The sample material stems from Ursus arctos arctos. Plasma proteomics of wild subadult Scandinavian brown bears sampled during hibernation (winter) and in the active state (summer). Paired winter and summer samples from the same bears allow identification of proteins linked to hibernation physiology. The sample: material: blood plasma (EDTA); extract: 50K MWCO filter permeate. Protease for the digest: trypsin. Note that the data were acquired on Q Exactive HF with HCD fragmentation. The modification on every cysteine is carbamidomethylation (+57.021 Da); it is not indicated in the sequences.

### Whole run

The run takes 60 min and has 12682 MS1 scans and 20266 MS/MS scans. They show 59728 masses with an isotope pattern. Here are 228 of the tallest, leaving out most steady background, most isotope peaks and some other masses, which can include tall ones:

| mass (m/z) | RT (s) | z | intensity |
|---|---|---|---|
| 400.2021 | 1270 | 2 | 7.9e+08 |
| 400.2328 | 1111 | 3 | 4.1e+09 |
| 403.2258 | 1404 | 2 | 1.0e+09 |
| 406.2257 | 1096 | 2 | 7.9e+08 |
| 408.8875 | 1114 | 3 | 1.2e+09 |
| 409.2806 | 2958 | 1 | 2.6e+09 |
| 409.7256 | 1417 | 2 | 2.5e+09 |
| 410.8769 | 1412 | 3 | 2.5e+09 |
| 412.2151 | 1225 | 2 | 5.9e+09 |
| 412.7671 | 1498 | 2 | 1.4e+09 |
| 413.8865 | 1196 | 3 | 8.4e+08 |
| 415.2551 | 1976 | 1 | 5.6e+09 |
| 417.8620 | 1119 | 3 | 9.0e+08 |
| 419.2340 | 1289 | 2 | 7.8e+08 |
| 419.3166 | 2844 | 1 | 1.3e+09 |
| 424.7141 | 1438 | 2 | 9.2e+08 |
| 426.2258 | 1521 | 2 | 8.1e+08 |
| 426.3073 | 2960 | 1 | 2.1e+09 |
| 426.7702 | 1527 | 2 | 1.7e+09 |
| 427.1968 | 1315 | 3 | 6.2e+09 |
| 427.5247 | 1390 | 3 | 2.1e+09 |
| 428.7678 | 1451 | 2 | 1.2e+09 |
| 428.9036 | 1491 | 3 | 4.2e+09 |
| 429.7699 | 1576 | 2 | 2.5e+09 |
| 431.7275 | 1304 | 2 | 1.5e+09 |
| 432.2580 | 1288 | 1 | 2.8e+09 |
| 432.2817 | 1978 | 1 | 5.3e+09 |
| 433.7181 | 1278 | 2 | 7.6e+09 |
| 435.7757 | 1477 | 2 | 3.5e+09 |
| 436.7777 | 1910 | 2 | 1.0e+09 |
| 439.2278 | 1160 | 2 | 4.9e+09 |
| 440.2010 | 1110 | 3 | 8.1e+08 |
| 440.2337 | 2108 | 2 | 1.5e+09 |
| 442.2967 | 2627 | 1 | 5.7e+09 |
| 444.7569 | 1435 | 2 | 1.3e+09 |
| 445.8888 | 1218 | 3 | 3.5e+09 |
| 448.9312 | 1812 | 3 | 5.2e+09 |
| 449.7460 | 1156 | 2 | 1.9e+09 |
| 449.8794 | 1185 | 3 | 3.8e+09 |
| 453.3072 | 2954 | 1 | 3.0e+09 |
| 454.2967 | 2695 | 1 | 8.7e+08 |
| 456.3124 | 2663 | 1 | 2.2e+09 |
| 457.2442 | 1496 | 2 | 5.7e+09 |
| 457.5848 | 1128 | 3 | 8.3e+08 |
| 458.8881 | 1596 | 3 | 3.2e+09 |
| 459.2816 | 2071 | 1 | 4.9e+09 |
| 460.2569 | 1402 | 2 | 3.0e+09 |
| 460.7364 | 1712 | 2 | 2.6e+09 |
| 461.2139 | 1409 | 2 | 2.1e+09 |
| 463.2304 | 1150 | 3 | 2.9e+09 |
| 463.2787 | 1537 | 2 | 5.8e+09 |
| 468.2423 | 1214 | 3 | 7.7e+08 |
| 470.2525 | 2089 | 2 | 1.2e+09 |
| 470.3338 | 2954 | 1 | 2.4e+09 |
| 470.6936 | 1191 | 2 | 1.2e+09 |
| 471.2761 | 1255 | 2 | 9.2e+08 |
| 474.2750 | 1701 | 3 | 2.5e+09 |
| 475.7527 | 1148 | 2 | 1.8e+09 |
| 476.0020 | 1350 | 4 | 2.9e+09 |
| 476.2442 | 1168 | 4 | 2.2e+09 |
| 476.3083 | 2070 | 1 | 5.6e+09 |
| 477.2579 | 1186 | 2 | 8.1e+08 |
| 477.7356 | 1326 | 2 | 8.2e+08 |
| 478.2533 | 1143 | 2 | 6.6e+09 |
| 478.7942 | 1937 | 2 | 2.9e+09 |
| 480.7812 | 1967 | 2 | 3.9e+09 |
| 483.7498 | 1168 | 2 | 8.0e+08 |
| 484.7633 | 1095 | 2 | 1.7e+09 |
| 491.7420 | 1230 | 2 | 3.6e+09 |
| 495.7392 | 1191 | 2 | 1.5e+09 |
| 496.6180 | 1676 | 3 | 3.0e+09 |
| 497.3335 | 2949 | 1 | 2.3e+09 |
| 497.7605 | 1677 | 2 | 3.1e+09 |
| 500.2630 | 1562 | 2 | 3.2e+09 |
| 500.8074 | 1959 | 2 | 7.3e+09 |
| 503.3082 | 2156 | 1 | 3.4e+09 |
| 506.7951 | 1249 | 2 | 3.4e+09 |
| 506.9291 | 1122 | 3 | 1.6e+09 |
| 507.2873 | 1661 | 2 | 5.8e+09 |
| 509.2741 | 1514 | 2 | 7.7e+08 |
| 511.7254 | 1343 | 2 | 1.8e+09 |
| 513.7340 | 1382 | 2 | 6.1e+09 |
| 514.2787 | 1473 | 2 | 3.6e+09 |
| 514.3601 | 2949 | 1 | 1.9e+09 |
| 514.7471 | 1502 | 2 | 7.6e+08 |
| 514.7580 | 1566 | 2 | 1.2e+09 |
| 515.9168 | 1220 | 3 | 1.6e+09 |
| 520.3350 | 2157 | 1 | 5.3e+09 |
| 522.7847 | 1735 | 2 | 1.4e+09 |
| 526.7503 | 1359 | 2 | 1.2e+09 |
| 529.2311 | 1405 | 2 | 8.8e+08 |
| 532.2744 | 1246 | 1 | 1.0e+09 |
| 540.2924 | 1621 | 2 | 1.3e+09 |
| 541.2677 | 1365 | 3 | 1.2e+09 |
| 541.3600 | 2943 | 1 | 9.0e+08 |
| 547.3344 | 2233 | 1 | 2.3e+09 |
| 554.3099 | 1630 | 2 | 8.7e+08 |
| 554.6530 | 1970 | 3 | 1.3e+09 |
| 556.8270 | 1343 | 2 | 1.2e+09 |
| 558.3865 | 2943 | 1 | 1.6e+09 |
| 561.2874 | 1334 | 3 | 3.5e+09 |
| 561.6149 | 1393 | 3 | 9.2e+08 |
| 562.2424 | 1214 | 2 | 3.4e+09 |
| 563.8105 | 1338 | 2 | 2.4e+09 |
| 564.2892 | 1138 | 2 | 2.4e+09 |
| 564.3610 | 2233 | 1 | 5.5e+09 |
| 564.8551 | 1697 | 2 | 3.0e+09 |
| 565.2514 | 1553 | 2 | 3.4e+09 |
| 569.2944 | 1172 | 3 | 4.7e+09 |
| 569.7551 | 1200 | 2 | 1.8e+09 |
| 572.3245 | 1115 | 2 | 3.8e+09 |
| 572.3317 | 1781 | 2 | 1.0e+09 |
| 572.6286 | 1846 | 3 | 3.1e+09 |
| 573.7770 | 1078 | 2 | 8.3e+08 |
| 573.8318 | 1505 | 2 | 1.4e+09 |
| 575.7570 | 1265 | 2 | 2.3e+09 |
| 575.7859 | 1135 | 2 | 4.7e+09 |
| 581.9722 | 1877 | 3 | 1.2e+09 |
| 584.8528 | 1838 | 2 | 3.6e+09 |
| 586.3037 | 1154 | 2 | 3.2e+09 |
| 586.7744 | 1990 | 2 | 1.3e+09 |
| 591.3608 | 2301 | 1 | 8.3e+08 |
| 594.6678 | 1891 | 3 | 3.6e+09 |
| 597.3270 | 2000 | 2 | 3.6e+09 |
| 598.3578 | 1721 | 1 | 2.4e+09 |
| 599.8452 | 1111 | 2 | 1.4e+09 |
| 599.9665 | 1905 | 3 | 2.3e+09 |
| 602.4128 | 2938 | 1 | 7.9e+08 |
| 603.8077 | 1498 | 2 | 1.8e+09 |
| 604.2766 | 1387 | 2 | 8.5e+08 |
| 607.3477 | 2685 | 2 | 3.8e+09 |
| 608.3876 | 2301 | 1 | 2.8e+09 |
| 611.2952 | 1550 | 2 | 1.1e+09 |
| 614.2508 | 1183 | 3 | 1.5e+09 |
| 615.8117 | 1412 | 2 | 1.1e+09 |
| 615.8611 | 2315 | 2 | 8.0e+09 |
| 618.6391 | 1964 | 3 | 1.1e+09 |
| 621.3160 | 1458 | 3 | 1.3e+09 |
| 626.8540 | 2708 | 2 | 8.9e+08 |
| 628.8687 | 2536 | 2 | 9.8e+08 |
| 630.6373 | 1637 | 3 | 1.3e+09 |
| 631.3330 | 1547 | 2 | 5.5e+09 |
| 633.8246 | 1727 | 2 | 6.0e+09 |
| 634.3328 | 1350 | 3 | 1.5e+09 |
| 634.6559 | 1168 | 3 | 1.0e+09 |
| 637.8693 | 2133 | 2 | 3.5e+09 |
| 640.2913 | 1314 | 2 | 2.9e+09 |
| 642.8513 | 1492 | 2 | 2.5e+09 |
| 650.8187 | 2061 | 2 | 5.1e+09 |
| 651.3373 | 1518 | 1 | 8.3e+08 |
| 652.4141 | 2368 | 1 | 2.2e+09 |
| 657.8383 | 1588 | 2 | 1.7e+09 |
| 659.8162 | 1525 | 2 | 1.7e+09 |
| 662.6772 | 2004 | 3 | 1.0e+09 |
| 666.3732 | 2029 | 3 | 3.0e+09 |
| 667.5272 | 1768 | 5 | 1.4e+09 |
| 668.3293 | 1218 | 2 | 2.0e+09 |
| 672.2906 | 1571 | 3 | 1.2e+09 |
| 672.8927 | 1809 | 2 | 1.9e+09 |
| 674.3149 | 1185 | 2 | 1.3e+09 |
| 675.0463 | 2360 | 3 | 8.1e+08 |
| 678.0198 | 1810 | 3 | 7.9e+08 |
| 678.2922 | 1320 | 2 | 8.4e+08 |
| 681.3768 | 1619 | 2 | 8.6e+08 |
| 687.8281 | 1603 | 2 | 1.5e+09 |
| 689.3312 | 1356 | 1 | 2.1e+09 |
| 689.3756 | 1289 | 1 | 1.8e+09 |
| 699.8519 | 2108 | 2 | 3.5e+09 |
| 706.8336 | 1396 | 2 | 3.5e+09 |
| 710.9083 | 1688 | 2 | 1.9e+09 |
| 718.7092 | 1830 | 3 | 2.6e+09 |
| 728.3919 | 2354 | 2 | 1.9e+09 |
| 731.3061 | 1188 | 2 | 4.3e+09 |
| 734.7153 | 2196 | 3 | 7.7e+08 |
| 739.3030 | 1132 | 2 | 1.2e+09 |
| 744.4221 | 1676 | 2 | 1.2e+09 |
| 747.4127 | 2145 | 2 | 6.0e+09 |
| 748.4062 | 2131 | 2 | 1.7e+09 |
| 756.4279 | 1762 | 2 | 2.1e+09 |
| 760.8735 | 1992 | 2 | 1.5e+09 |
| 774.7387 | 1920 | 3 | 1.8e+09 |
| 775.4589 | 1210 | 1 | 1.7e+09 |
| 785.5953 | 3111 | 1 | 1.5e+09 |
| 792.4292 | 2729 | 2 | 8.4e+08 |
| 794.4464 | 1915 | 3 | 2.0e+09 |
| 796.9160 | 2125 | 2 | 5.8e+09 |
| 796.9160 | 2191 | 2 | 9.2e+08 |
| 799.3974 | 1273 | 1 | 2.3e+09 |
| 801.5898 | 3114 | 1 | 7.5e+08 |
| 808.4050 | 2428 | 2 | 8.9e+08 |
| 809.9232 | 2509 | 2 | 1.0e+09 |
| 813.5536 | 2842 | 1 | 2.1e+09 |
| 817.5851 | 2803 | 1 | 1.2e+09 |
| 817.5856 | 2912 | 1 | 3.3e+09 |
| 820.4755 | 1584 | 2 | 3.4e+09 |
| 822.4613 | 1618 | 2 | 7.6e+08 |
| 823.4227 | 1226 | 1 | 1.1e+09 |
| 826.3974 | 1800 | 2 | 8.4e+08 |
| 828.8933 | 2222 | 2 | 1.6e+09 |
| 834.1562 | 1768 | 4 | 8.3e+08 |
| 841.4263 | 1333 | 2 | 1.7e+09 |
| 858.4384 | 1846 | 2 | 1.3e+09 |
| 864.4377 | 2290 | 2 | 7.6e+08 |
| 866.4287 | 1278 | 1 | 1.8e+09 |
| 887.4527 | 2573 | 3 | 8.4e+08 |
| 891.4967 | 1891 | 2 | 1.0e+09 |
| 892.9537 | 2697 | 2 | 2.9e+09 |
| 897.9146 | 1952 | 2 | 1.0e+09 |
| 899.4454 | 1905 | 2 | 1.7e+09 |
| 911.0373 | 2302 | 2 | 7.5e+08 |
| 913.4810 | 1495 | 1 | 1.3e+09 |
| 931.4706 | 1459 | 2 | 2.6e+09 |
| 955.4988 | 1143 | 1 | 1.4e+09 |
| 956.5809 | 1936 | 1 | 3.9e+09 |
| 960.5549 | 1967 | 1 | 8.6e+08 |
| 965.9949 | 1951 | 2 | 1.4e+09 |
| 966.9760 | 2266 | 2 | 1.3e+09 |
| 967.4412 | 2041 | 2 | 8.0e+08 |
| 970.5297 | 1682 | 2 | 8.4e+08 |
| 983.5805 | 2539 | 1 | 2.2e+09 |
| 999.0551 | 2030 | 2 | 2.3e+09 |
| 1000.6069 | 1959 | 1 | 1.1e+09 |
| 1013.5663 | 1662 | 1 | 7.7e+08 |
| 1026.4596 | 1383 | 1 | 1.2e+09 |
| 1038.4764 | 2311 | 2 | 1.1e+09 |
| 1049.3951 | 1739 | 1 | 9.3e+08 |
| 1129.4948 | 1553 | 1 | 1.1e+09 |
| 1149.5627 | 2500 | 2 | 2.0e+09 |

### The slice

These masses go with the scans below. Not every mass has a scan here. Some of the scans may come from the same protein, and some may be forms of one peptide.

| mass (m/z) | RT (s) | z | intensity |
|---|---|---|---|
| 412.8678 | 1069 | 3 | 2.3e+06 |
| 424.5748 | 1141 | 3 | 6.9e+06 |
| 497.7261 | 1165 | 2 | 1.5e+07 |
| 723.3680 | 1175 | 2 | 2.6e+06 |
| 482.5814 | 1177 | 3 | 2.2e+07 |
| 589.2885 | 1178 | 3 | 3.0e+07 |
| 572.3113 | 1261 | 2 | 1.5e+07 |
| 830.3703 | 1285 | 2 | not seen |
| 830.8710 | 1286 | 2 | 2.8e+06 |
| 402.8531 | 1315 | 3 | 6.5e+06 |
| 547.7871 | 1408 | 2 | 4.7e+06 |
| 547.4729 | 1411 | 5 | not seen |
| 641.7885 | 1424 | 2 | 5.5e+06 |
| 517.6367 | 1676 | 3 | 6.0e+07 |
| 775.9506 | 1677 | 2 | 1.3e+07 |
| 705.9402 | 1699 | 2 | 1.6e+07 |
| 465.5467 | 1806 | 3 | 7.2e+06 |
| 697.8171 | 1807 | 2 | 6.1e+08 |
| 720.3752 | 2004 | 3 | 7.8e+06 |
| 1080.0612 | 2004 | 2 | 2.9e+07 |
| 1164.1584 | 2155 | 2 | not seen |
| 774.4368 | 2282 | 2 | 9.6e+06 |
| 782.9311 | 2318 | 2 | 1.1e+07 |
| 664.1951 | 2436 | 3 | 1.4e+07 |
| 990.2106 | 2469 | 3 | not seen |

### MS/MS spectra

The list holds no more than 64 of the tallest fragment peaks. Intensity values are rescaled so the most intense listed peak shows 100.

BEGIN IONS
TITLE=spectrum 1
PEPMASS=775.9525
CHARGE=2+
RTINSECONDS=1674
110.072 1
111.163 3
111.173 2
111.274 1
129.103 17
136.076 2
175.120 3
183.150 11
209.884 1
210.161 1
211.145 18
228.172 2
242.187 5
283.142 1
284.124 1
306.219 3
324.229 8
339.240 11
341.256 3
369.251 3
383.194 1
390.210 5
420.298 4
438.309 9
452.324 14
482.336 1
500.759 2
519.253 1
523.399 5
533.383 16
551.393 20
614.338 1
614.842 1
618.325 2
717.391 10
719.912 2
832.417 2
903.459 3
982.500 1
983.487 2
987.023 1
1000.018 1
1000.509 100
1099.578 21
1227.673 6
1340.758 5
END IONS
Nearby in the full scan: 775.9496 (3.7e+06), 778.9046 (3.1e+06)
Peptide: LPLKVPADVVEGSAR
Reliability: 99%
From: Pregnancy zone protein-like (LOC103669182, A0A8M1H324, Ursus maritimus)
Assignments: y1+ (175.120), a2+ (183.150), b2+ (211.145), internal-KV (228.172), internal-LK (242.187), internal-PAD (284.124), b3-H2O+ (306.219), b3+ (324.229), internal-PLK (339.240), internal-LKV (341.256), internal-VPAD (383.194), y4+ (390.210), internal-PLKV (438.309), b4+ (452.324), y10++ (500.759), y5+ (519.253), a5+ (523.399), b5-H2O+ (533.383), b5+ (551.393), y12++ (614.338), y12++ isotope (614.842), y6+ (618.325), y7+ (717.391), y8+ (832.417), y9+ (903.459), y10-H2O+ (982.500), y10-NH3+ (983.487), y10+ (1000.509), y11+ (1099.578), y12+ (1227.673), y13+ (1340.758)

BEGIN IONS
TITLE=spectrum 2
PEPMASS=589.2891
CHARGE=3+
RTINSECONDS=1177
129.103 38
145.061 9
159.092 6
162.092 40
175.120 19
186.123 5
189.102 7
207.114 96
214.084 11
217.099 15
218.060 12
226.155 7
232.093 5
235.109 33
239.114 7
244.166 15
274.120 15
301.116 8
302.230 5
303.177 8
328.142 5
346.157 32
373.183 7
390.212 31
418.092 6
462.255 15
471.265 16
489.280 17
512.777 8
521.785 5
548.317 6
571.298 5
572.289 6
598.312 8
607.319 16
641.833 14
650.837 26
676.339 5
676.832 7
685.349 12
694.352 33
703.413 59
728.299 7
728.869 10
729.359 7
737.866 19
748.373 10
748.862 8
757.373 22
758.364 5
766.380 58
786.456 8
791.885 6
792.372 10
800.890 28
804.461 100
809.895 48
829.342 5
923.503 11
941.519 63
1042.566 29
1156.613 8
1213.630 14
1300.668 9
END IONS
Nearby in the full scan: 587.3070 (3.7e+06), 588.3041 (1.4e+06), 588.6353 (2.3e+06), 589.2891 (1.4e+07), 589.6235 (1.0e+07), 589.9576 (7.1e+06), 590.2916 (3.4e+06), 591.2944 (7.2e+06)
Peptide: FSGSSSGNTHTLTVSGAR
Reliability: 75%
Assignments: internal-SG (145.061), y1+ (175.120), a2+ (207.114), internal-SGS-H2O (214.084), b2-H2O+ (217.099), internal-SGS (232.093), b2+ (235.109), internal-TH (239.114), b3-H2O+ (274.120), y3+ (303.177), y4-NH3+ (373.183), y4+ (390.212), y9-H2O++ (462.255), y9++ (471.265), y5+ (489.280), y10-H2O++ (512.777), y10++ (521.785), y12-H2O++ (598.312), y12++ (607.319), y13-H2O++ (641.833), y13++ (650.837), y14-H2O++ (685.349), y14++ (694.352), y7+ (703.413), y15-H2O++ (728.869), y15-NH3++ (729.359), y15++ (737.866), y16-H2O++ (757.373), y16++ (766.380), y8-H2O+ (786.456), y17-H2O++ (800.890), y8+ (804.461), y17++ (809.895), y9-H2O+ (923.503), y9+ (941.519), y10+ (1042.566), y11+ (1156.613), y12+ (1213.630), y13+ (1300.668)

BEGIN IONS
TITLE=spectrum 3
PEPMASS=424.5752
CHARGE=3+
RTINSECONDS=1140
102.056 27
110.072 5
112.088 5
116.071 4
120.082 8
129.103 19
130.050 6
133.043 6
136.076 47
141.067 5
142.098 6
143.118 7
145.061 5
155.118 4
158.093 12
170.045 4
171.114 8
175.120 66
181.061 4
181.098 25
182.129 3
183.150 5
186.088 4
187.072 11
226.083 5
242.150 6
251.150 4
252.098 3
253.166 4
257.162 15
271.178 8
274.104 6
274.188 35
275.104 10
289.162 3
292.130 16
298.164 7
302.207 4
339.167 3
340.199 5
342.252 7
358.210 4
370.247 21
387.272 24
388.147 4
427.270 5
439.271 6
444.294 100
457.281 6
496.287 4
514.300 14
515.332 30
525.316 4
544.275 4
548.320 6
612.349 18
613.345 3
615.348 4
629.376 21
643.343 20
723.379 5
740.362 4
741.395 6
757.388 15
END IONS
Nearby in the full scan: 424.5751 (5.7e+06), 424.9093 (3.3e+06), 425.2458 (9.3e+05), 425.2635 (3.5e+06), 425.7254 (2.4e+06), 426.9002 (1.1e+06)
Peptide: KAAVSGENAGLVR
Reliability: 99%
From: Inter-alpha-trypsin inhibitor heavy chain H1 (ITIH1, A0A8M1FNZ0, Ursus maritimus)
Assignments: immonium E (102.056), immonium R-NH3 (112.088), internal-AV-CO (143.118), internal-SG (145.061), y1-NH3+ (158.093), internal-AV (171.114), y1+ (175.120), b2-H2O+ (182.129), internal-NA (186.088), internal-GE (187.072), internal-AAV (242.150), b3-H2O+ (253.166), y2-NH3+ (257.162), b3+ (271.178), internal-SGE (274.104), y2+ (274.188), a4+ (342.252), b4+ (370.247), y3+ (387.272), internal-SGEN (388.147), y4-NH3+ (427.270), b5-H2O+ (439.271), y4+ (444.294), b5+ (457.281), b6-H2O+ (496.287), b6+ (514.300), y5+ (515.332), y6-NH3+ (612.349), a7+ (615.348), y6+ (629.376), b7+ (643.343), b8-NH3+ (740.362), y7-NH3+ (741.395), b8+ (757.388)

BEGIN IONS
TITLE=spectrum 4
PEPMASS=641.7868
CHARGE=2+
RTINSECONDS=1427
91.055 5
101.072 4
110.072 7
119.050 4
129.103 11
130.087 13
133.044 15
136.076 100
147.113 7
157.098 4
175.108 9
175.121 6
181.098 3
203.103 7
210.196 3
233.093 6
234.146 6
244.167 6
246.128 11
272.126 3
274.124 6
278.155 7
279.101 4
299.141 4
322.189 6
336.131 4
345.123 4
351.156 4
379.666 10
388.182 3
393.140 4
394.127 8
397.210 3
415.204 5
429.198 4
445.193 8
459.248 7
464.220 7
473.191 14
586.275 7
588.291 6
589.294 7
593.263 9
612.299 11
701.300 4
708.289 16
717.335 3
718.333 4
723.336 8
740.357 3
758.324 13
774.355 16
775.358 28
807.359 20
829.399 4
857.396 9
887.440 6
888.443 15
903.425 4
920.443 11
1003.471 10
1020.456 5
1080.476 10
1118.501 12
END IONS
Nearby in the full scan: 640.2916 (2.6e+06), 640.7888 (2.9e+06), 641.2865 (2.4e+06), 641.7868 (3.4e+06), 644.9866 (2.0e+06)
Peptide: TTCLVDEGEMK
Reliability: 99%
From: Inter-alpha-trypsin inhibitor heavy chain H1 (ITIH1, A0A8M1FNZ0, Ursus maritimus)
Assignments: y1-H2O+ (129.103), y1-NH3+ (130.087), immonium C(cam) (133.044), y1+ (147.113), a2+ (175.108), b2+ (203.103), y2+ (278.155), b3-H2O+ (345.123), y4+ (464.220), y5+ (593.263), y6+ (708.289), y7+ (807.359), y8-NH3+ (903.425), y8+ (920.443), y9+ (1080.476)
Probably co-isolated: YNDLGEEHFR/2 at m/z 640.29, with y1+ (175.121), y2+ (322.189), b3+ (393.140), y3+ (459.248), y4+ (588.291), y5+ (717.335), y6+ (774.355), y7+ (887.440)

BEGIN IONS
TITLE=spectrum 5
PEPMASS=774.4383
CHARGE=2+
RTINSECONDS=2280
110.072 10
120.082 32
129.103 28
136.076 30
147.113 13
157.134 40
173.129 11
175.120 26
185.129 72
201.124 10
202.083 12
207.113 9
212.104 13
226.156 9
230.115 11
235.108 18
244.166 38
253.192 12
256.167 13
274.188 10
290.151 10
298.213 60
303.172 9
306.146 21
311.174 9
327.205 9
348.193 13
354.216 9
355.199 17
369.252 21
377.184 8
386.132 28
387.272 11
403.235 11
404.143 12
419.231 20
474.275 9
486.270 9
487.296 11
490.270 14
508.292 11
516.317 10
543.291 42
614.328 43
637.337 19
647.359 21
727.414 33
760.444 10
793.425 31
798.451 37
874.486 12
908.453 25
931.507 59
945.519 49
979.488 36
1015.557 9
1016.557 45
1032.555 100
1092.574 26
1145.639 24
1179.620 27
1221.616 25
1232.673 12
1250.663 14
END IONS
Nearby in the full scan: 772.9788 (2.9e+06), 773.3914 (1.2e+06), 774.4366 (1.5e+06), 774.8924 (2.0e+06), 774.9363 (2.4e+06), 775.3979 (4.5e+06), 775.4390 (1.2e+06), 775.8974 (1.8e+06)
Peptide: ALLAYAFALAGNQPK
Reliability: 99%
From: Pregnancy zone protein-like (LOC103669182, A0A8M1H324, Ursus maritimus)
Assignments: immonium F (120.082), y1-H2O+ (129.103), immonium Y (136.076), y1+ (147.113), a2+ (157.134), b2+ (185.129), internal-AY-CO (207.113), y2-H2O+ (226.156), internal-AY (235.108), y2+ (244.166), internal-ALA (256.167), internal-AFA (290.151), b3+ (298.213), internal-AYA (306.146), internal-LAY (348.193), y3-H2O+ (354.216), y3-NH3+ (355.199), b4+ (369.252), internal-AFAL (403.235), internal-LAYA (419.231), y4+ (486.270), y5+ (543.291), y6+ (614.328), y7+ (727.414), y8+ (798.451), y9+ (945.519), y10+ (1016.557), y11+ (1179.620), y12+ (1250.663)
Probably co-isolated: DSNSLTGNIMEIVR/2 at m/z 774.89, with y1+ (175.120), y2+ (274.188), y3+ (387.272), b4+ (404.143), y4+ (516.317), y5+ (647.359), y6+ (760.444), y7+ (874.486), y8+ (931.507), y9+ (1032.555), y10+ (1145.639), y11+ (1232.673)

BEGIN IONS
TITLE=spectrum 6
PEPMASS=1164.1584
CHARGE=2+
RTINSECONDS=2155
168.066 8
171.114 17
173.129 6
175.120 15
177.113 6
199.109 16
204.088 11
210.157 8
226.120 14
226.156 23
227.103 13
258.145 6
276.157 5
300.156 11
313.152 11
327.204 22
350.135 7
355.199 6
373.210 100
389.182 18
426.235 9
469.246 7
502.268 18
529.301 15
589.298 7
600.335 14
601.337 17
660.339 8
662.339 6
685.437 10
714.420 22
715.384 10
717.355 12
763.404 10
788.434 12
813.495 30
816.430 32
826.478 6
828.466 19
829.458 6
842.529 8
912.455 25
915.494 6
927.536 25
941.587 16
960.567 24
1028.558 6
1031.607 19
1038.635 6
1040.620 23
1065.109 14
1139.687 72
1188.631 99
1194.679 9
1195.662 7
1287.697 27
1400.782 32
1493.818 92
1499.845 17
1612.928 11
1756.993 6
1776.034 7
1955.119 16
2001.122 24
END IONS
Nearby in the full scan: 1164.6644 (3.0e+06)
Peptide: TPKPQYLVLVPSQLYAGVPEK
Reliability: 99%
From: Pregnancy zone protein-like (LOC103669182, A0A8M1H324, Ursus maritimus)
Assignments: a2+ (171.114), b2+ (199.109), internal-PQ (226.120), internal-PK (226.156), internal-PE (227.103), y2-H2O+ (258.145), y2+ (276.157), internal-PSQ (313.152), b3+ (327.204), y3-H2O+ (355.199), y3+ (373.210), internal-PQY (389.182), internal-PSQL (426.235), internal-PQYL (502.268), y5+ (529.301), internal-PSQLY (589.298), y6+ (600.335), internal-PQYLV (601.337), internal-PSQLYA (660.339), internal-PQYLVL (714.420), b6+ (715.384), y7+ (763.404), b7+ (828.466), b8+ (927.536), b9+ (1040.620), y19++ (1065.109), b10+ (1139.687), y11+ (1188.631), y12+ (1287.697), y13+ (1400.782), y14+ (1499.845), y15+ (1612.928), b18+ (1955.119), y18+ (2001.122)

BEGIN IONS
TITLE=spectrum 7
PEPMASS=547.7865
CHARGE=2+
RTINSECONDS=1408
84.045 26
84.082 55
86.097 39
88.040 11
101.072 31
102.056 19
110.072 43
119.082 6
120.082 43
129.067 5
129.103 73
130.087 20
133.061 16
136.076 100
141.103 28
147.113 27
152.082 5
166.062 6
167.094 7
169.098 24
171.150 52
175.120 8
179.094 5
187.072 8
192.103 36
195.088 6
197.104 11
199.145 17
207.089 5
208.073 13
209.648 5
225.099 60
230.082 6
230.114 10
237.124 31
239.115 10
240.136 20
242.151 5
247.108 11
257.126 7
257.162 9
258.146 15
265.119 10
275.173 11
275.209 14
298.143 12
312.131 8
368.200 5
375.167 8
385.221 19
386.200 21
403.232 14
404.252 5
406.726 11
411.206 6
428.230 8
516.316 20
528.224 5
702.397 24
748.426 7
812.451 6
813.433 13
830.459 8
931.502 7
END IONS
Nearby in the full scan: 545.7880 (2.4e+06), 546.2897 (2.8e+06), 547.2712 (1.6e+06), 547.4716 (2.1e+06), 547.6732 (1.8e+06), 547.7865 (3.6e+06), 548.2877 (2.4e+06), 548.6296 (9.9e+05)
Peptide: YTQWIQQK
Reliability: 99%
From: Ig-like domain-containing protein (A0A452RK16, Ursus americanus)
Assignments: immonium Q-NH3 (84.045), immonium K-NH3 (84.082), immonium L/I (86.097), immonium Q (101.072), y1-H2O+ (129.103), y1-NH3+ (130.087), immonium Y (136.076), y1+ (147.113), a2+ (237.124), b2-H2O+ (247.108), y2-H2O+ (257.162), y2-NH3+ (258.146), b2+ (265.119), y2+ (275.173), b3-H2O+ (375.167), y3-H2O+ (385.221), y3+ (403.232), internal-QWI (428.230), y4+ (516.316), y5+ (702.397), y6-NH3+ (813.433), y6+ (830.459), y7+ (931.502)

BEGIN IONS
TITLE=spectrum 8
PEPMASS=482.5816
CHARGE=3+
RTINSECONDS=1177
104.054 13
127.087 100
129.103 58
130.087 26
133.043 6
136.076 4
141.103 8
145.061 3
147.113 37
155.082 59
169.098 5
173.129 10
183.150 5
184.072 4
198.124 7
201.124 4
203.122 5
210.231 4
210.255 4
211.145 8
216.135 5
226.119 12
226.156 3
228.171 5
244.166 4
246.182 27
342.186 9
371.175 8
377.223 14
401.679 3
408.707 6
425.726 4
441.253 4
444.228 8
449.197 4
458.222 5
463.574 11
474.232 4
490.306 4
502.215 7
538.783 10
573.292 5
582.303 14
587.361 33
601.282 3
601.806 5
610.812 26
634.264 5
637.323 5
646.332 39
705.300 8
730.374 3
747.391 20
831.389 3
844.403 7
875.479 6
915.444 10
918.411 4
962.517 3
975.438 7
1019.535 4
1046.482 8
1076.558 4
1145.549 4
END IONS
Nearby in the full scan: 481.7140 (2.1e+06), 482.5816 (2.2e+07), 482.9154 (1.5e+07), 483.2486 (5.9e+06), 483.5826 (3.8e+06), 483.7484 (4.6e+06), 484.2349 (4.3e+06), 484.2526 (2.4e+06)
Peptide: GPAGSGGSKCPLMVK
Reliability: 99%
From: Transthyretin (TTR, A0A384C416, Ursus maritimus)
Assignments: immonium M (104.054), a2+ (127.087), y1-H2O+ (129.103), y1-NH3+ (130.087), immonium C(cam) (133.043), internal-PA-CO (141.103), internal-GS (145.061), y1+ (147.113), b2+ (155.082), internal-PA (169.098), internal-PL-CO (183.150), a3+ (198.124), internal-PL (211.145), internal-SK (216.135), b3+ (226.119), y2-H2O+ (228.171), y2+ (246.182), internal-PLM (342.186), internal-CPL (371.175), y3+ (377.223), internal-PLMV (441.253), y14+++ (463.574), y4+ (490.306), internal-CPLM (502.215), y10++ (538.783), y11-H2O++ (573.292), y11++ (582.303), y5+ (587.361), y12-H2O++ (601.806), y12++ (610.812), y13-H2O++ (637.323), y13++ (646.332), y6+ (747.391), y7+ (875.479), y8+ (962.517), y9+ (1019.535), y10+ (1076.558)

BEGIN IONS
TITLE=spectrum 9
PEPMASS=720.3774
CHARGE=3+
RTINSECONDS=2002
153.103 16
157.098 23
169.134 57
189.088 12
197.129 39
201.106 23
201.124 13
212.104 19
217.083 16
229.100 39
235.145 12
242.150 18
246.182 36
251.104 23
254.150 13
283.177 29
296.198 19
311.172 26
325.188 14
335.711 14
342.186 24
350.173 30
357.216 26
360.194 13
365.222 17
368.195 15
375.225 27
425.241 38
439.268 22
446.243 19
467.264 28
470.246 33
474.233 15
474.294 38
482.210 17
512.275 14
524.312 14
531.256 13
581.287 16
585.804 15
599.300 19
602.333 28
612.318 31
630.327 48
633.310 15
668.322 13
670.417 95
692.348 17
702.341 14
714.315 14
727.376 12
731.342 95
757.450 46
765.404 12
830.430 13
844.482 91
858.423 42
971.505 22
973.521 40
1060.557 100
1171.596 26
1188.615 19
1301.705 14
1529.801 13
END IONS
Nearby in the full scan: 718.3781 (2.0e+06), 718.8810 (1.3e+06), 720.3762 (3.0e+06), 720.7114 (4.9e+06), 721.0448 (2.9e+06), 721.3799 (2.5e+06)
Peptide: GVGGPVYPMLQSESSPVVEVK
Reliability: 99%
From: Pregnancy zone protein-like (LOC103669182, A0A8M1H324, Ursus maritimus)
Assignments: b2+ (157.098), internal-PV-CO (169.134), internal-SE-CO (189.088), internal-PV (197.129), internal-PM-CO (201.106), internal-GGP (212.104), internal-SE (217.083), internal-PM (229.100), internal-LQ (242.150), y2+ (246.182), internal-GPV (254.150), internal-PVV (296.198), internal-VGGP (311.172), y6++ (335.711), internal-PML (342.186), y3-H2O+ (357.216), internal-PVY (360.194), b5+ (368.195), y3+ (375.225), internal-PVVE (425.241), a6+ (439.268), b6+ (467.264), internal-PMLQ (470.246), y4+ (474.294), internal-PVVEV (524.312), y11-H2O++ (585.804), a7+ (602.333), b7-H2O+ (612.318), b7+ (630.327), y6+ (670.417), b8+ (727.376), y7+ (757.450), y14++ (765.404), a9+ (830.430), y8+ (844.482), b9+ (858.423), b10+ (971.505), y9+ (973.521), y10+ (1060.557), y11-NH3+ (1171.596), y11+ (1188.615), y12+ (1301.705), y14+ (1529.801)

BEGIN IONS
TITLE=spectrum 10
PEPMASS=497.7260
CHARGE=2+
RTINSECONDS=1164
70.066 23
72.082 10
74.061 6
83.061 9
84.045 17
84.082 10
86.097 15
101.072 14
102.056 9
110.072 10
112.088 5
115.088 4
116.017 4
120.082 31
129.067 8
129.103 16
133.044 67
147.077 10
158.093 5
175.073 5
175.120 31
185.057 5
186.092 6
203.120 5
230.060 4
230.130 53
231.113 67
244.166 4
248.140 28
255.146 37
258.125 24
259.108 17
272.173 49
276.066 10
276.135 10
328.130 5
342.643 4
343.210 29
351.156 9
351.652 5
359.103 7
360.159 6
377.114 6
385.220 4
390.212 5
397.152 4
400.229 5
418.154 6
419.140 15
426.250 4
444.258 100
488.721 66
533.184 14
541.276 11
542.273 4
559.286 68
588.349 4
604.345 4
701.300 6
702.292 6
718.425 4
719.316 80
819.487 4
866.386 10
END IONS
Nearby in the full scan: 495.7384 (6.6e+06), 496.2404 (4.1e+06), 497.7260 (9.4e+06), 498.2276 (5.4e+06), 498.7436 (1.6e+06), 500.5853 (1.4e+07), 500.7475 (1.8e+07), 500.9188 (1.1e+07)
Peptide: QFCDTAPR
Reliability: 99%
From: a variant or close relative of Ficolin-1-like (LOC103679946, A0A8M1FYK6, Ursus maritimus)
Assignments: immonium P (70.066), immonium T (74.061), immonium Q-NH3 (84.045), a1+ (101.072), immonium R-NH3 (112.088), immonium F (120.082), immonium C(cam) (133.044), y1-NH3+ (158.093), y1+ (175.120), a2+ (248.140), y2-NH3+ (255.146), b2-H2O+ (258.125), b2-NH3+ (259.108), y2+ (272.173), internal-CD (276.066), b2+ (276.135), y3+ (343.210), y6-H2O++ (351.156), y6-NH3++ (351.652), internal-CDT-H2O (359.103), y6++ (360.159), internal-CDT (377.114), b3-H2O+ (418.154), b3-NH3+ (419.140), y4-H2O+ (426.250), y4+ (444.258), parent-H2O++ (488.721), b4-H2O+ (533.184), y5-H2O+ (541.276), y5+ (559.286), y6-H2O+ (701.300), y6-NH3+ (702.292), y6+ (719.316), y7+ (866.386)

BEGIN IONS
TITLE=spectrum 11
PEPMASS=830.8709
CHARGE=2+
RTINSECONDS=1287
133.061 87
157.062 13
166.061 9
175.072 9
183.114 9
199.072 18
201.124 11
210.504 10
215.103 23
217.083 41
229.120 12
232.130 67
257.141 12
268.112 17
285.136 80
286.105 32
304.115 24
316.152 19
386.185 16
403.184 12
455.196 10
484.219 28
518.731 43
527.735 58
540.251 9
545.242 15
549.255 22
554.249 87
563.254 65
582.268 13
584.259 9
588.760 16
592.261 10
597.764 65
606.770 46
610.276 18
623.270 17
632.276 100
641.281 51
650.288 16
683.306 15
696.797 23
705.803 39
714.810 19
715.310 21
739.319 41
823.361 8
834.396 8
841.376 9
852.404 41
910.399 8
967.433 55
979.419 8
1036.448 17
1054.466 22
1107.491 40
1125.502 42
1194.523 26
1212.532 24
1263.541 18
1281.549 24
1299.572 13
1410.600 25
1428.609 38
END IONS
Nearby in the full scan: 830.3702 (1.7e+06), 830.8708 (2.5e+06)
Peptide: FHTSHELDSASSEVN via the M+1 peak
Reliability: 99%
From: Secreted phosphoprotein 1 (SPP1, A0A452SB87, Ursus americanus)
Assignments: y1+ (133.061), internal-SS-H2O (157.062), internal-SS (175.072), internal-SE-H2O (199.072), internal-LD-CO (201.124), y2-NH3+ (215.103), internal-SE (217.083), internal-LD (229.120), y2+ (232.130), a2+ (257.141), b2+ (285.136), internal-SSE-H2O (286.105), internal-SSE (304.115), internal-LDS (316.152), b3+ (386.185), internal-SSEV (403.184), b8++ (484.219), b9-H2O++ (518.731), b9++ (527.735), b10-H2O++ (554.249), b10++ (563.254), b5-H2O+ (592.261), b11-H2O++ (597.764), b11++ (606.770), b5+ (610.276), b12-H2O++ (641.281), b12++ (650.288), b13-H2O++ (705.803), b13++ (714.810), b13++ isotope (715.310), b6+ (739.319), b7-H2O+ (834.396), b7+ (852.404), b8+ (967.433), b9-H2O+ (1036.448), b9+ (1054.466), b10-H2O+ (1107.491), b10+ (1125.502), b11-H2O+ (1194.523), b11+ (1212.532), b12-H2O+ (1281.549), b12+ (1299.572), b13-H2O+ (1410.600), b13+ (1428.609)

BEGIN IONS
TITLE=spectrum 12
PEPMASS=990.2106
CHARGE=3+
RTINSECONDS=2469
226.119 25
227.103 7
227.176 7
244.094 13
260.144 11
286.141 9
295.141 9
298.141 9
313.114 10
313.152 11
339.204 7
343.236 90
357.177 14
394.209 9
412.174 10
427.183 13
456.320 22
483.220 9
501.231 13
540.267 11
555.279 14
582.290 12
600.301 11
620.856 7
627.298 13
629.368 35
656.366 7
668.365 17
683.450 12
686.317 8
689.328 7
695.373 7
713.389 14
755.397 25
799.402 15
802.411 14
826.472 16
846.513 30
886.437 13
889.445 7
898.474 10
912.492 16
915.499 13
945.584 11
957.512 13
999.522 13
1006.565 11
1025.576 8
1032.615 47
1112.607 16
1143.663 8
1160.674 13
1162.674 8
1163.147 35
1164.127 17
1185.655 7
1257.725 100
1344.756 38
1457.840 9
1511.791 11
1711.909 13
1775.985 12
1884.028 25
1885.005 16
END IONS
Peptide: AVDQSVLLMKPEAELSPQSVYNLLPVK
Reliability: 99%
From: Pregnancy zone protein-like (LOC103669182, A0A8M1H324, Ursus maritimus)
Assignments: internal-PQ (226.119), internal-PE (227.103), internal-LL (227.176), internal-DQ (244.094), internal-MK (260.144), b3+ (286.141), internal-SPQ-H2O (295.141), internal-PEA (298.141), internal-SPQ (313.152), y3+ (343.236), internal-PEAE (427.183), y4+ (456.320), b5-H2O+ (483.220), b5+ (501.231), internal-PEAEL (540.267), b6-H2O+ (582.290), b6+ (600.301), y11-NH3++ (620.856), internal-PEAELS (627.298), y11++ (629.368), y6+ (683.450), internal-PQSVYN (689.328), b7-H2O+ (695.373), b7+ (713.389), b8+ (826.472), y7+ (846.513), y8+ (945.584), b9+ (957.512), y18++ (1006.565), y9+ (1032.615), y10+ (1160.674), y11+ (1257.725), y12+ (1344.756), y13+ (1457.840), b14+ (1511.791), b16+ (1711.909), y17+ (1884.028)

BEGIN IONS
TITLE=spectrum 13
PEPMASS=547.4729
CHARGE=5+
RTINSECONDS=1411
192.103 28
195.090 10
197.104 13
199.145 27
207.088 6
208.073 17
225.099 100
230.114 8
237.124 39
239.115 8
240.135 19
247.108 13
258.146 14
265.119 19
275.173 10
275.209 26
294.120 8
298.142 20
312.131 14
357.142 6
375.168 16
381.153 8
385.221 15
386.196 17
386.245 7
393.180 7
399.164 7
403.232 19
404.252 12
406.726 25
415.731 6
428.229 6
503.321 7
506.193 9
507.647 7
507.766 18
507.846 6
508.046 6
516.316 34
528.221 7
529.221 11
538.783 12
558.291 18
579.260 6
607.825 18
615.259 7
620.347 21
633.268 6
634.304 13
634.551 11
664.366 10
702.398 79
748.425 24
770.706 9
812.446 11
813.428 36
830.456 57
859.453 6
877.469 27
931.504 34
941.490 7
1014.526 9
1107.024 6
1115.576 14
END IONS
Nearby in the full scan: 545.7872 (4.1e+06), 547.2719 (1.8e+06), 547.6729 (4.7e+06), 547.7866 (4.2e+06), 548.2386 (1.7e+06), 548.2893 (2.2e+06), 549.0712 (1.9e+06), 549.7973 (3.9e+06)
Peptide: none found

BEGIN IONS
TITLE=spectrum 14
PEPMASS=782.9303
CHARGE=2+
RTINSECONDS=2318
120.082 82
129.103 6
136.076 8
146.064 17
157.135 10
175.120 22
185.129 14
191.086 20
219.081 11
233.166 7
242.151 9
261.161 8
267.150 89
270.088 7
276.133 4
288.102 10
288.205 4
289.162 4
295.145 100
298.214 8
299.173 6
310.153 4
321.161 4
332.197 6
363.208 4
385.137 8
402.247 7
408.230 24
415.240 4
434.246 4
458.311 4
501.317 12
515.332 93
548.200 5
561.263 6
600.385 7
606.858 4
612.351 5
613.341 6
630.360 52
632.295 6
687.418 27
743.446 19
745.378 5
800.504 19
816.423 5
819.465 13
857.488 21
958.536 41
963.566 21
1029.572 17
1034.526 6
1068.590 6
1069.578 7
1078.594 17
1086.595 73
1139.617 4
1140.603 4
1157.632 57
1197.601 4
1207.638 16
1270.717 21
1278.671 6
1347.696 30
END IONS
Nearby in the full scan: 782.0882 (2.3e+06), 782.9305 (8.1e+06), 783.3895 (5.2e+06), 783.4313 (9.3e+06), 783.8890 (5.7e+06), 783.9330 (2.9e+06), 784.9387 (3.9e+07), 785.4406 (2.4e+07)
Peptide: FFLAGATNLN[Deamidated]GGLLR
Reliability: 99%
From: Inter-alpha-trypsin inhibitor heavy chain H1 (ITIH1, A0A8M1FNZ0, Ursus maritimus)
Assignments: immonium F (120.082), internal-LA-CO (157.135), y1+ (175.120), internal-LA (185.129), internal-FL-CO (233.166), internal-LAG (242.151), internal-FL (261.161), a2+ (267.150), y2+ (288.205), b2+ (295.145), internal-FLA (332.197), b3+ (408.230), y4+ (458.311), y5+ (515.332), y6+ (630.360), y7+ (743.446), y8+ (857.488), y9+ (958.536), y10+ (1029.572), y11-H2O+ (1068.590), y11-NH3+ (1069.578), y11+ (1086.595), y12-H2O+ (1139.617), y12-NH3+ (1140.603), y12+ (1157.632), y13+ (1270.717)

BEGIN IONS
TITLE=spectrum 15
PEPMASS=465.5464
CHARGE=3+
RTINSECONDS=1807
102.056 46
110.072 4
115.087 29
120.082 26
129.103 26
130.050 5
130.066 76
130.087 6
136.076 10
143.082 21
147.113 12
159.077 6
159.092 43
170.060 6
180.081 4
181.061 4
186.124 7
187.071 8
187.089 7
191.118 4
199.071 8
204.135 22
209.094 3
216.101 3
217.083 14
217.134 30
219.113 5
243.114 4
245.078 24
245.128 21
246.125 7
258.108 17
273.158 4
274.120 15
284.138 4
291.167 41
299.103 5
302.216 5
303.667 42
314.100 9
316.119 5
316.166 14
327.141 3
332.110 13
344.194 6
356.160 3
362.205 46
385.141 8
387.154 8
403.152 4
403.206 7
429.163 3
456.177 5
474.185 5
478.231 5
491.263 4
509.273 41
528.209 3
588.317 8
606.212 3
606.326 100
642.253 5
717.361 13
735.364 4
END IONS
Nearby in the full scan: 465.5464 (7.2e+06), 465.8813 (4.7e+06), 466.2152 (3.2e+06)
Peptide: AADESWEPFASGK
Reliability: 99%
From: Transthyretin (TTR, A0A384C416, Ursus maritimus)
Assignments: immonium E (102.056), a2+ (115.087), immonium F (120.082), y1-H2O+ (129.103), y1-NH3+ (130.087), b2+ (143.082), y1+ (147.113), internal-AS (159.077), immonium W (159.092), y2-H2O+ (186.124), internal-AD (187.071), internal-FA-CO (191.118), internal-ES-H2O (199.071), y2+ (204.135), internal-ES (217.083), internal-PF-CO (217.134), internal-FA (219.113), internal-DE (245.078), internal-PF (245.128), internal-SW-CO (246.125), b3+ (258.108), y3-H2O+ (273.158), internal-SW (274.120), y3+ (291.167), y6++ (303.667), internal-DES-H2O (314.100), internal-PFA (316.166), internal-DES (332.110), y4-H2O+ (344.194), y4+ (362.205), b4+ (387.154), b5-H2O+ (456.177), b5+ (474.185), y5-H2O+ (491.263), y5+ (509.273), y6-H2O+ (588.317), y6+ (606.326), b6-H2O+ (642.253), y7-H2O+ (717.361), y7+ (735.364)

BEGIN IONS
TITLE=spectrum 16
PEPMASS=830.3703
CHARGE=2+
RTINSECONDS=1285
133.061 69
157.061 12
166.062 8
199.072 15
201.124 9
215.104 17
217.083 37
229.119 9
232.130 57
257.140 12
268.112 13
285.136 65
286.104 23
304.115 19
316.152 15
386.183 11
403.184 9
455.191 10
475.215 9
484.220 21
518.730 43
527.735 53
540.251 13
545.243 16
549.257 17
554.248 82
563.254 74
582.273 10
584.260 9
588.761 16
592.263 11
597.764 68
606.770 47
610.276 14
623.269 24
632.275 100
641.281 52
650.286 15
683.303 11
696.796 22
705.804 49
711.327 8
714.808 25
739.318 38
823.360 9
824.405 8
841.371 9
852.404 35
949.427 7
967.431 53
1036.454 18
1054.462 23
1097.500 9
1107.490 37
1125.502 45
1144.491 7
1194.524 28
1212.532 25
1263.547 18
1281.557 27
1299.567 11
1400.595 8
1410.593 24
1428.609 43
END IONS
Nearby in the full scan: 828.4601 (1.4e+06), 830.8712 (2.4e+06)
Peptide: FHTSHELDSASSEVN
Reliability: 99%
From: Secreted phosphoprotein 1 (SPP1, A0A452SB87, Ursus americanus)
Assignments: y1+ (133.061), internal-SE-H2O (199.072), internal-LD-CO (201.124), y2-NH3+ (215.104), internal-SE (217.083), internal-LD (229.119), y2+ (232.130), a2+ (257.140), b2+ (285.136), internal-SSE-H2O (286.104), internal-SSE (304.115), internal-LDS (316.152), b3+ (386.183), internal-SSEV (403.184), internal-TSHE (455.191), b8-H2O++ (475.215), b8++ (484.220), b9-H2O++ (518.730), b9++ (527.735), b10-H2O++ (554.248), b10++ (563.254), b5-H2O+ (592.263), b11-H2O++ (597.764), b11++ (606.770), b5+ (610.276), b12-H2O++ (641.281), b12++ (650.286), b13-H2O++ (705.804), a6+ (711.327), b13++ (714.808), b6+ (739.318), a7+ (824.405), b7+ (852.404), b8-H2O+ (949.427), b8+ (967.431), b9-H2O+ (1036.454), b9+ (1054.462), a10+ (1097.500), b10-H2O+ (1107.490), b10+ (1125.502), b11-H2O+ (1194.524), b11+ (1212.532), b12-H2O+ (1281.557), b12+ (1299.567), b13-H2O+ (1410.593), b13+ (1428.609)

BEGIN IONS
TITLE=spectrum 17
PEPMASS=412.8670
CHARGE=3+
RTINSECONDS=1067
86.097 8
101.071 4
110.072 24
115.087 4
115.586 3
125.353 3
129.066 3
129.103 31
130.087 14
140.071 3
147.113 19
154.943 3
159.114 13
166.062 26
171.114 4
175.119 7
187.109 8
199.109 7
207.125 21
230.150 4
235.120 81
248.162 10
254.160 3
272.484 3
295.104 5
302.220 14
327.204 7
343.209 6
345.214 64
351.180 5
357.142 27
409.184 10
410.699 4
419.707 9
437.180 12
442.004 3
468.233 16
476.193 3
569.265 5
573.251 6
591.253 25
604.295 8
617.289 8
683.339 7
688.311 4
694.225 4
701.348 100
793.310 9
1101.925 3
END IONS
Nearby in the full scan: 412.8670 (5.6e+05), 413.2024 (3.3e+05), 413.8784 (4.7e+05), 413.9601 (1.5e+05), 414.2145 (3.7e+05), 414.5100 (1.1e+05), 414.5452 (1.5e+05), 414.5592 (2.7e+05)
Peptide: VSDPHPGSDPTK
Reliability: 99%
From: Inter-alpha-trypsin inhibitor heavy chain H1 (ITIH1, A0A8M1FNZ0, Ursus maritimus)
Assignments: immonium H (110.072), y1-H2O+ (129.103), y1-NH3+ (130.087), y1+ (147.113), a2+ (159.114), internal-PT-CO (171.114), b2+ (187.109), internal-PT (199.109), internal-PH-CO (207.125), y2-H2O+ (230.150), internal-PH (235.120), y2+ (248.162), y3-H2O+ (327.204), y3+ (345.214), y7++ (351.180), internal-PGSD (357.142), y8-H2O++ (410.699), y8++ (419.707), internal-SDPH (437.180), y9++ (468.233), y11++ (569.265), internal-PHPGSD (591.253), y6+ (604.295), y7-H2O+ (683.339), y7+ (701.348)

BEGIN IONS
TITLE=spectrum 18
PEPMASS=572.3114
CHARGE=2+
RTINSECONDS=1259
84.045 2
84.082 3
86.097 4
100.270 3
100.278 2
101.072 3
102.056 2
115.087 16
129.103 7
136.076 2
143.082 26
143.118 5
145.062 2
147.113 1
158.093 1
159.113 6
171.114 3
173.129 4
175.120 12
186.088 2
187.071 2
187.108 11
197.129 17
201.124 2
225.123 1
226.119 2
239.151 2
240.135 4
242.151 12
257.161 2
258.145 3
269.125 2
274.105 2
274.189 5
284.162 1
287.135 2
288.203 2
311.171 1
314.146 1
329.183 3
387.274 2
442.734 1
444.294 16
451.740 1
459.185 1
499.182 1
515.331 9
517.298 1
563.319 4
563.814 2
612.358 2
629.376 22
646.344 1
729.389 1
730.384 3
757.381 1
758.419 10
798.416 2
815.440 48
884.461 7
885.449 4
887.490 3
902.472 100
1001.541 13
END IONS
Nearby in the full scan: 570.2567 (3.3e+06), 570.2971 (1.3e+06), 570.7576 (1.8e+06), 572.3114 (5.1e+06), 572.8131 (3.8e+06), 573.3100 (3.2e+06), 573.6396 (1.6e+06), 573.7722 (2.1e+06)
Compared with scan 3, the neutral mass is about 128.10 Da lighter. The peaks in common include scan 3's y1+, y2+, y3+, y4+, y5+ and y6+. Shifted by that mass: that scan's b3+ to 143.082 (b2+ here), b4+ to 242.151 (b3+ here), b5+ to 329.183 (b4+ here).
Peptide: AAVSGENAGLVR
Reliability: 99%
From: Inter-alpha-trypsin inhibitor heavy chain H1 (ITIH1, A0A8M1FNZ0, Ursus maritimus)
Assignments: immonium E-H2O (84.045), immonium L/I (86.097), immonium E (102.056), a2+ (115.087), b2+ (143.082), internal-AV-CO (143.118), internal-SG (145.062), y1-NH3+ (158.093), internal-VS-CO (159.113), internal-AV (171.114), y1+ (175.120), internal-NA (186.088), internal-GE (187.071), internal-VS (187.108), internal-AVS-H2O (240.135), b3+ (242.151), y2-NH3+ (257.161), internal-AVS (258.145), internal-SGE (274.105), y2+ (274.189), b4-H2O+ (311.171), b4+ (329.183), y3+ (387.274), y9-H2O++ (442.734), y4+ (444.294), y9++ (451.740), y5+ (515.331), y6+ (629.376), y7+ (758.419), y8-NH3+ (798.416), y8+ (815.440), y9-H2O+ (884.461), y9-NH3+ (885.449), y9+ (902.472), y10+ (1001.541)

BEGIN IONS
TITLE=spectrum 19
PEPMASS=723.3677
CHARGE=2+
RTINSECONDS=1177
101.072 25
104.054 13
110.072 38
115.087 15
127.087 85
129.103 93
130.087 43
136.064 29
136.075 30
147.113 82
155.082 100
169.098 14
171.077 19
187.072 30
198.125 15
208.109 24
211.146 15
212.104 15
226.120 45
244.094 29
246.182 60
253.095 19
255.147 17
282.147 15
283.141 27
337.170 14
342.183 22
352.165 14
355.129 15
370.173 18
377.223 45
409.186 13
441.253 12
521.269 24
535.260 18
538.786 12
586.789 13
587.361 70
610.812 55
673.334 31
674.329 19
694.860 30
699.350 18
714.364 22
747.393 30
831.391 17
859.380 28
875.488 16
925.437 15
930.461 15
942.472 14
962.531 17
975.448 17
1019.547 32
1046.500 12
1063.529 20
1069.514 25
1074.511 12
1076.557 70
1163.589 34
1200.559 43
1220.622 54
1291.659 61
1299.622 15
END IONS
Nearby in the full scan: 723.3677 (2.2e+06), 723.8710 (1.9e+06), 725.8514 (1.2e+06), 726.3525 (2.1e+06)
The same neutral mass as scan 8, at another charge and at about the same time. Recurring here: scan 8's y3+, y5+, y6+, y7+, y9+, y10+, y10++ and y12++.
Peptide: GPAGSGGSKCPLMVK
Reliability: 99%
From: Transthyretin (TTR, A0A384C416, Ursus maritimus)
Assignments: immonium M (104.054), a2+ (127.087), y1-H2O+ (129.103), y1-NH3+ (130.087), y1+ (147.113), b2+ (155.082), internal-PA (169.098), a3+ (198.125), b3-H2O+ (208.109), internal-PL (211.146), b3+ (226.120), y2+ (246.182), a4+ (255.147), b4+ (283.141), internal-PLM (342.183), b5-H2O+ (352.165), b5+ (370.173), y3+ (377.223), b6-H2O+ (409.186), internal-PLMV (441.253), b12++ (535.260), y10++ (538.786), y5+ (587.361), y12++ (610.812), y14++ (694.860), b9+ (699.350), parent-H2O++ (714.364), y6+ (747.393), b10+ (859.380), y7+ (875.488), y9+ (1019.547), b12+ (1069.514), y10+ (1076.557), y11+ (1163.589), b13+ (1200.559), y12+ (1220.622), y13+ (1291.659), b14+ (1299.622)

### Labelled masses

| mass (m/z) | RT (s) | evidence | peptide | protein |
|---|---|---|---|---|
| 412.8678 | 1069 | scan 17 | VSDPHPGSDPTK | ITIH1 |
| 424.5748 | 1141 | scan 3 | KAAVSGENAGLVR | ITIH1 |
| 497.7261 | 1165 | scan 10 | QFCDTAPR | a variant or close relative of Ficolin-1-like (A0A8M1FYK6) |
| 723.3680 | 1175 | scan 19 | GPAGSGGSKCPLMVK | TTR |
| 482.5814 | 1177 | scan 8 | GPAGSGGSKCPLMVK | TTR |
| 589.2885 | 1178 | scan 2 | FSGSSSGNTHTLTVSGAR (uncertain) | - |
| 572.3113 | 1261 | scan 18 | AAVSGENAGLVR | ITIH1 |
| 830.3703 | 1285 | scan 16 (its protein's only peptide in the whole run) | FHTSHELDSASSEVN | SPP1 (rests on one peptide) |
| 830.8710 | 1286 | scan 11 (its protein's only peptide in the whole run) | FHTSHELDSASSEVN via the M+1 peak | SPP1 (rests on one peptide) |
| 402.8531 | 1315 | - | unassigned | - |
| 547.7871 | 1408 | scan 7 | YTQWIQQK | Ig-like domain-containing protein (A0A452RK16) |
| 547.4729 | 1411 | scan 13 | unassigned | - |
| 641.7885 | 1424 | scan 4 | TTCLVDEGEMK | ITIH1 |
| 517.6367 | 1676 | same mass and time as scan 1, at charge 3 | LPLKVPADVVEGSAR | Pregnancy zone protein-like (A0A8M1H324) |
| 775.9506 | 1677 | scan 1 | LPLKVPADVVEGSAR | Pregnancy zone protein-like (A0A8M1H324) |
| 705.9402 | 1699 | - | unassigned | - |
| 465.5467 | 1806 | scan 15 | AADESWEPFASGK | TTR |
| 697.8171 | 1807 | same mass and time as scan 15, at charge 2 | AADESWEPFASGK | TTR |
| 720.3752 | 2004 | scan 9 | GVGGPVYPMLQSESSPVVEVK | Pregnancy zone protein-like (A0A8M1H324) |
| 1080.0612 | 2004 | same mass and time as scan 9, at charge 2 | GVGGPVYPMLQSESSPVVEVK | Pregnancy zone protein-like (A0A8M1H324) |
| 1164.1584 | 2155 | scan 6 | TPKPQYLVLVPSQLYAGVPEK | Pregnancy zone protein-like (A0A8M1H324) |
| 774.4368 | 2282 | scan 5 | ALLAYAFALAGNQPK | Pregnancy zone protein-like (A0A8M1H324) |
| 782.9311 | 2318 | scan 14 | FFLAGATNLN[Deamidated]GGLLR | ITIH1 |
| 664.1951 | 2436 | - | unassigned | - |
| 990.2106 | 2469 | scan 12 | AVDQSVLLMKPEAELSPQSVYNLLPVK | Pregnancy zone protein-like (A0A8M1H324) |

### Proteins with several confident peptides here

- Scans 1, 5, 6, 9 and 12: 5 peptides of Pregnancy zone protein-like (LOC103669182, A0A8M1H324, Ursus maritimus). These scans cover residues 25-45, 597-623, 710-730, 933-947 and 1149-1163 of its 1478 residues.
- Scans 3, 4, 14, 17 and 18: 5 peptides of Inter-alpha-trypsin inhibitor heavy chain H1 (ITIH1, A0A8M1FNZ0, Ursus maritimus). These scans cover residues 124-136, 361-375, 537-547 and 841-852 of its 910 residues.
- Scans 8, 15 and 19: 2 peptides of Transthyretin (TTR, A0A384C416, Ursus maritimus). These scans cover residues 21-35 and 56-68 of its 147 residues.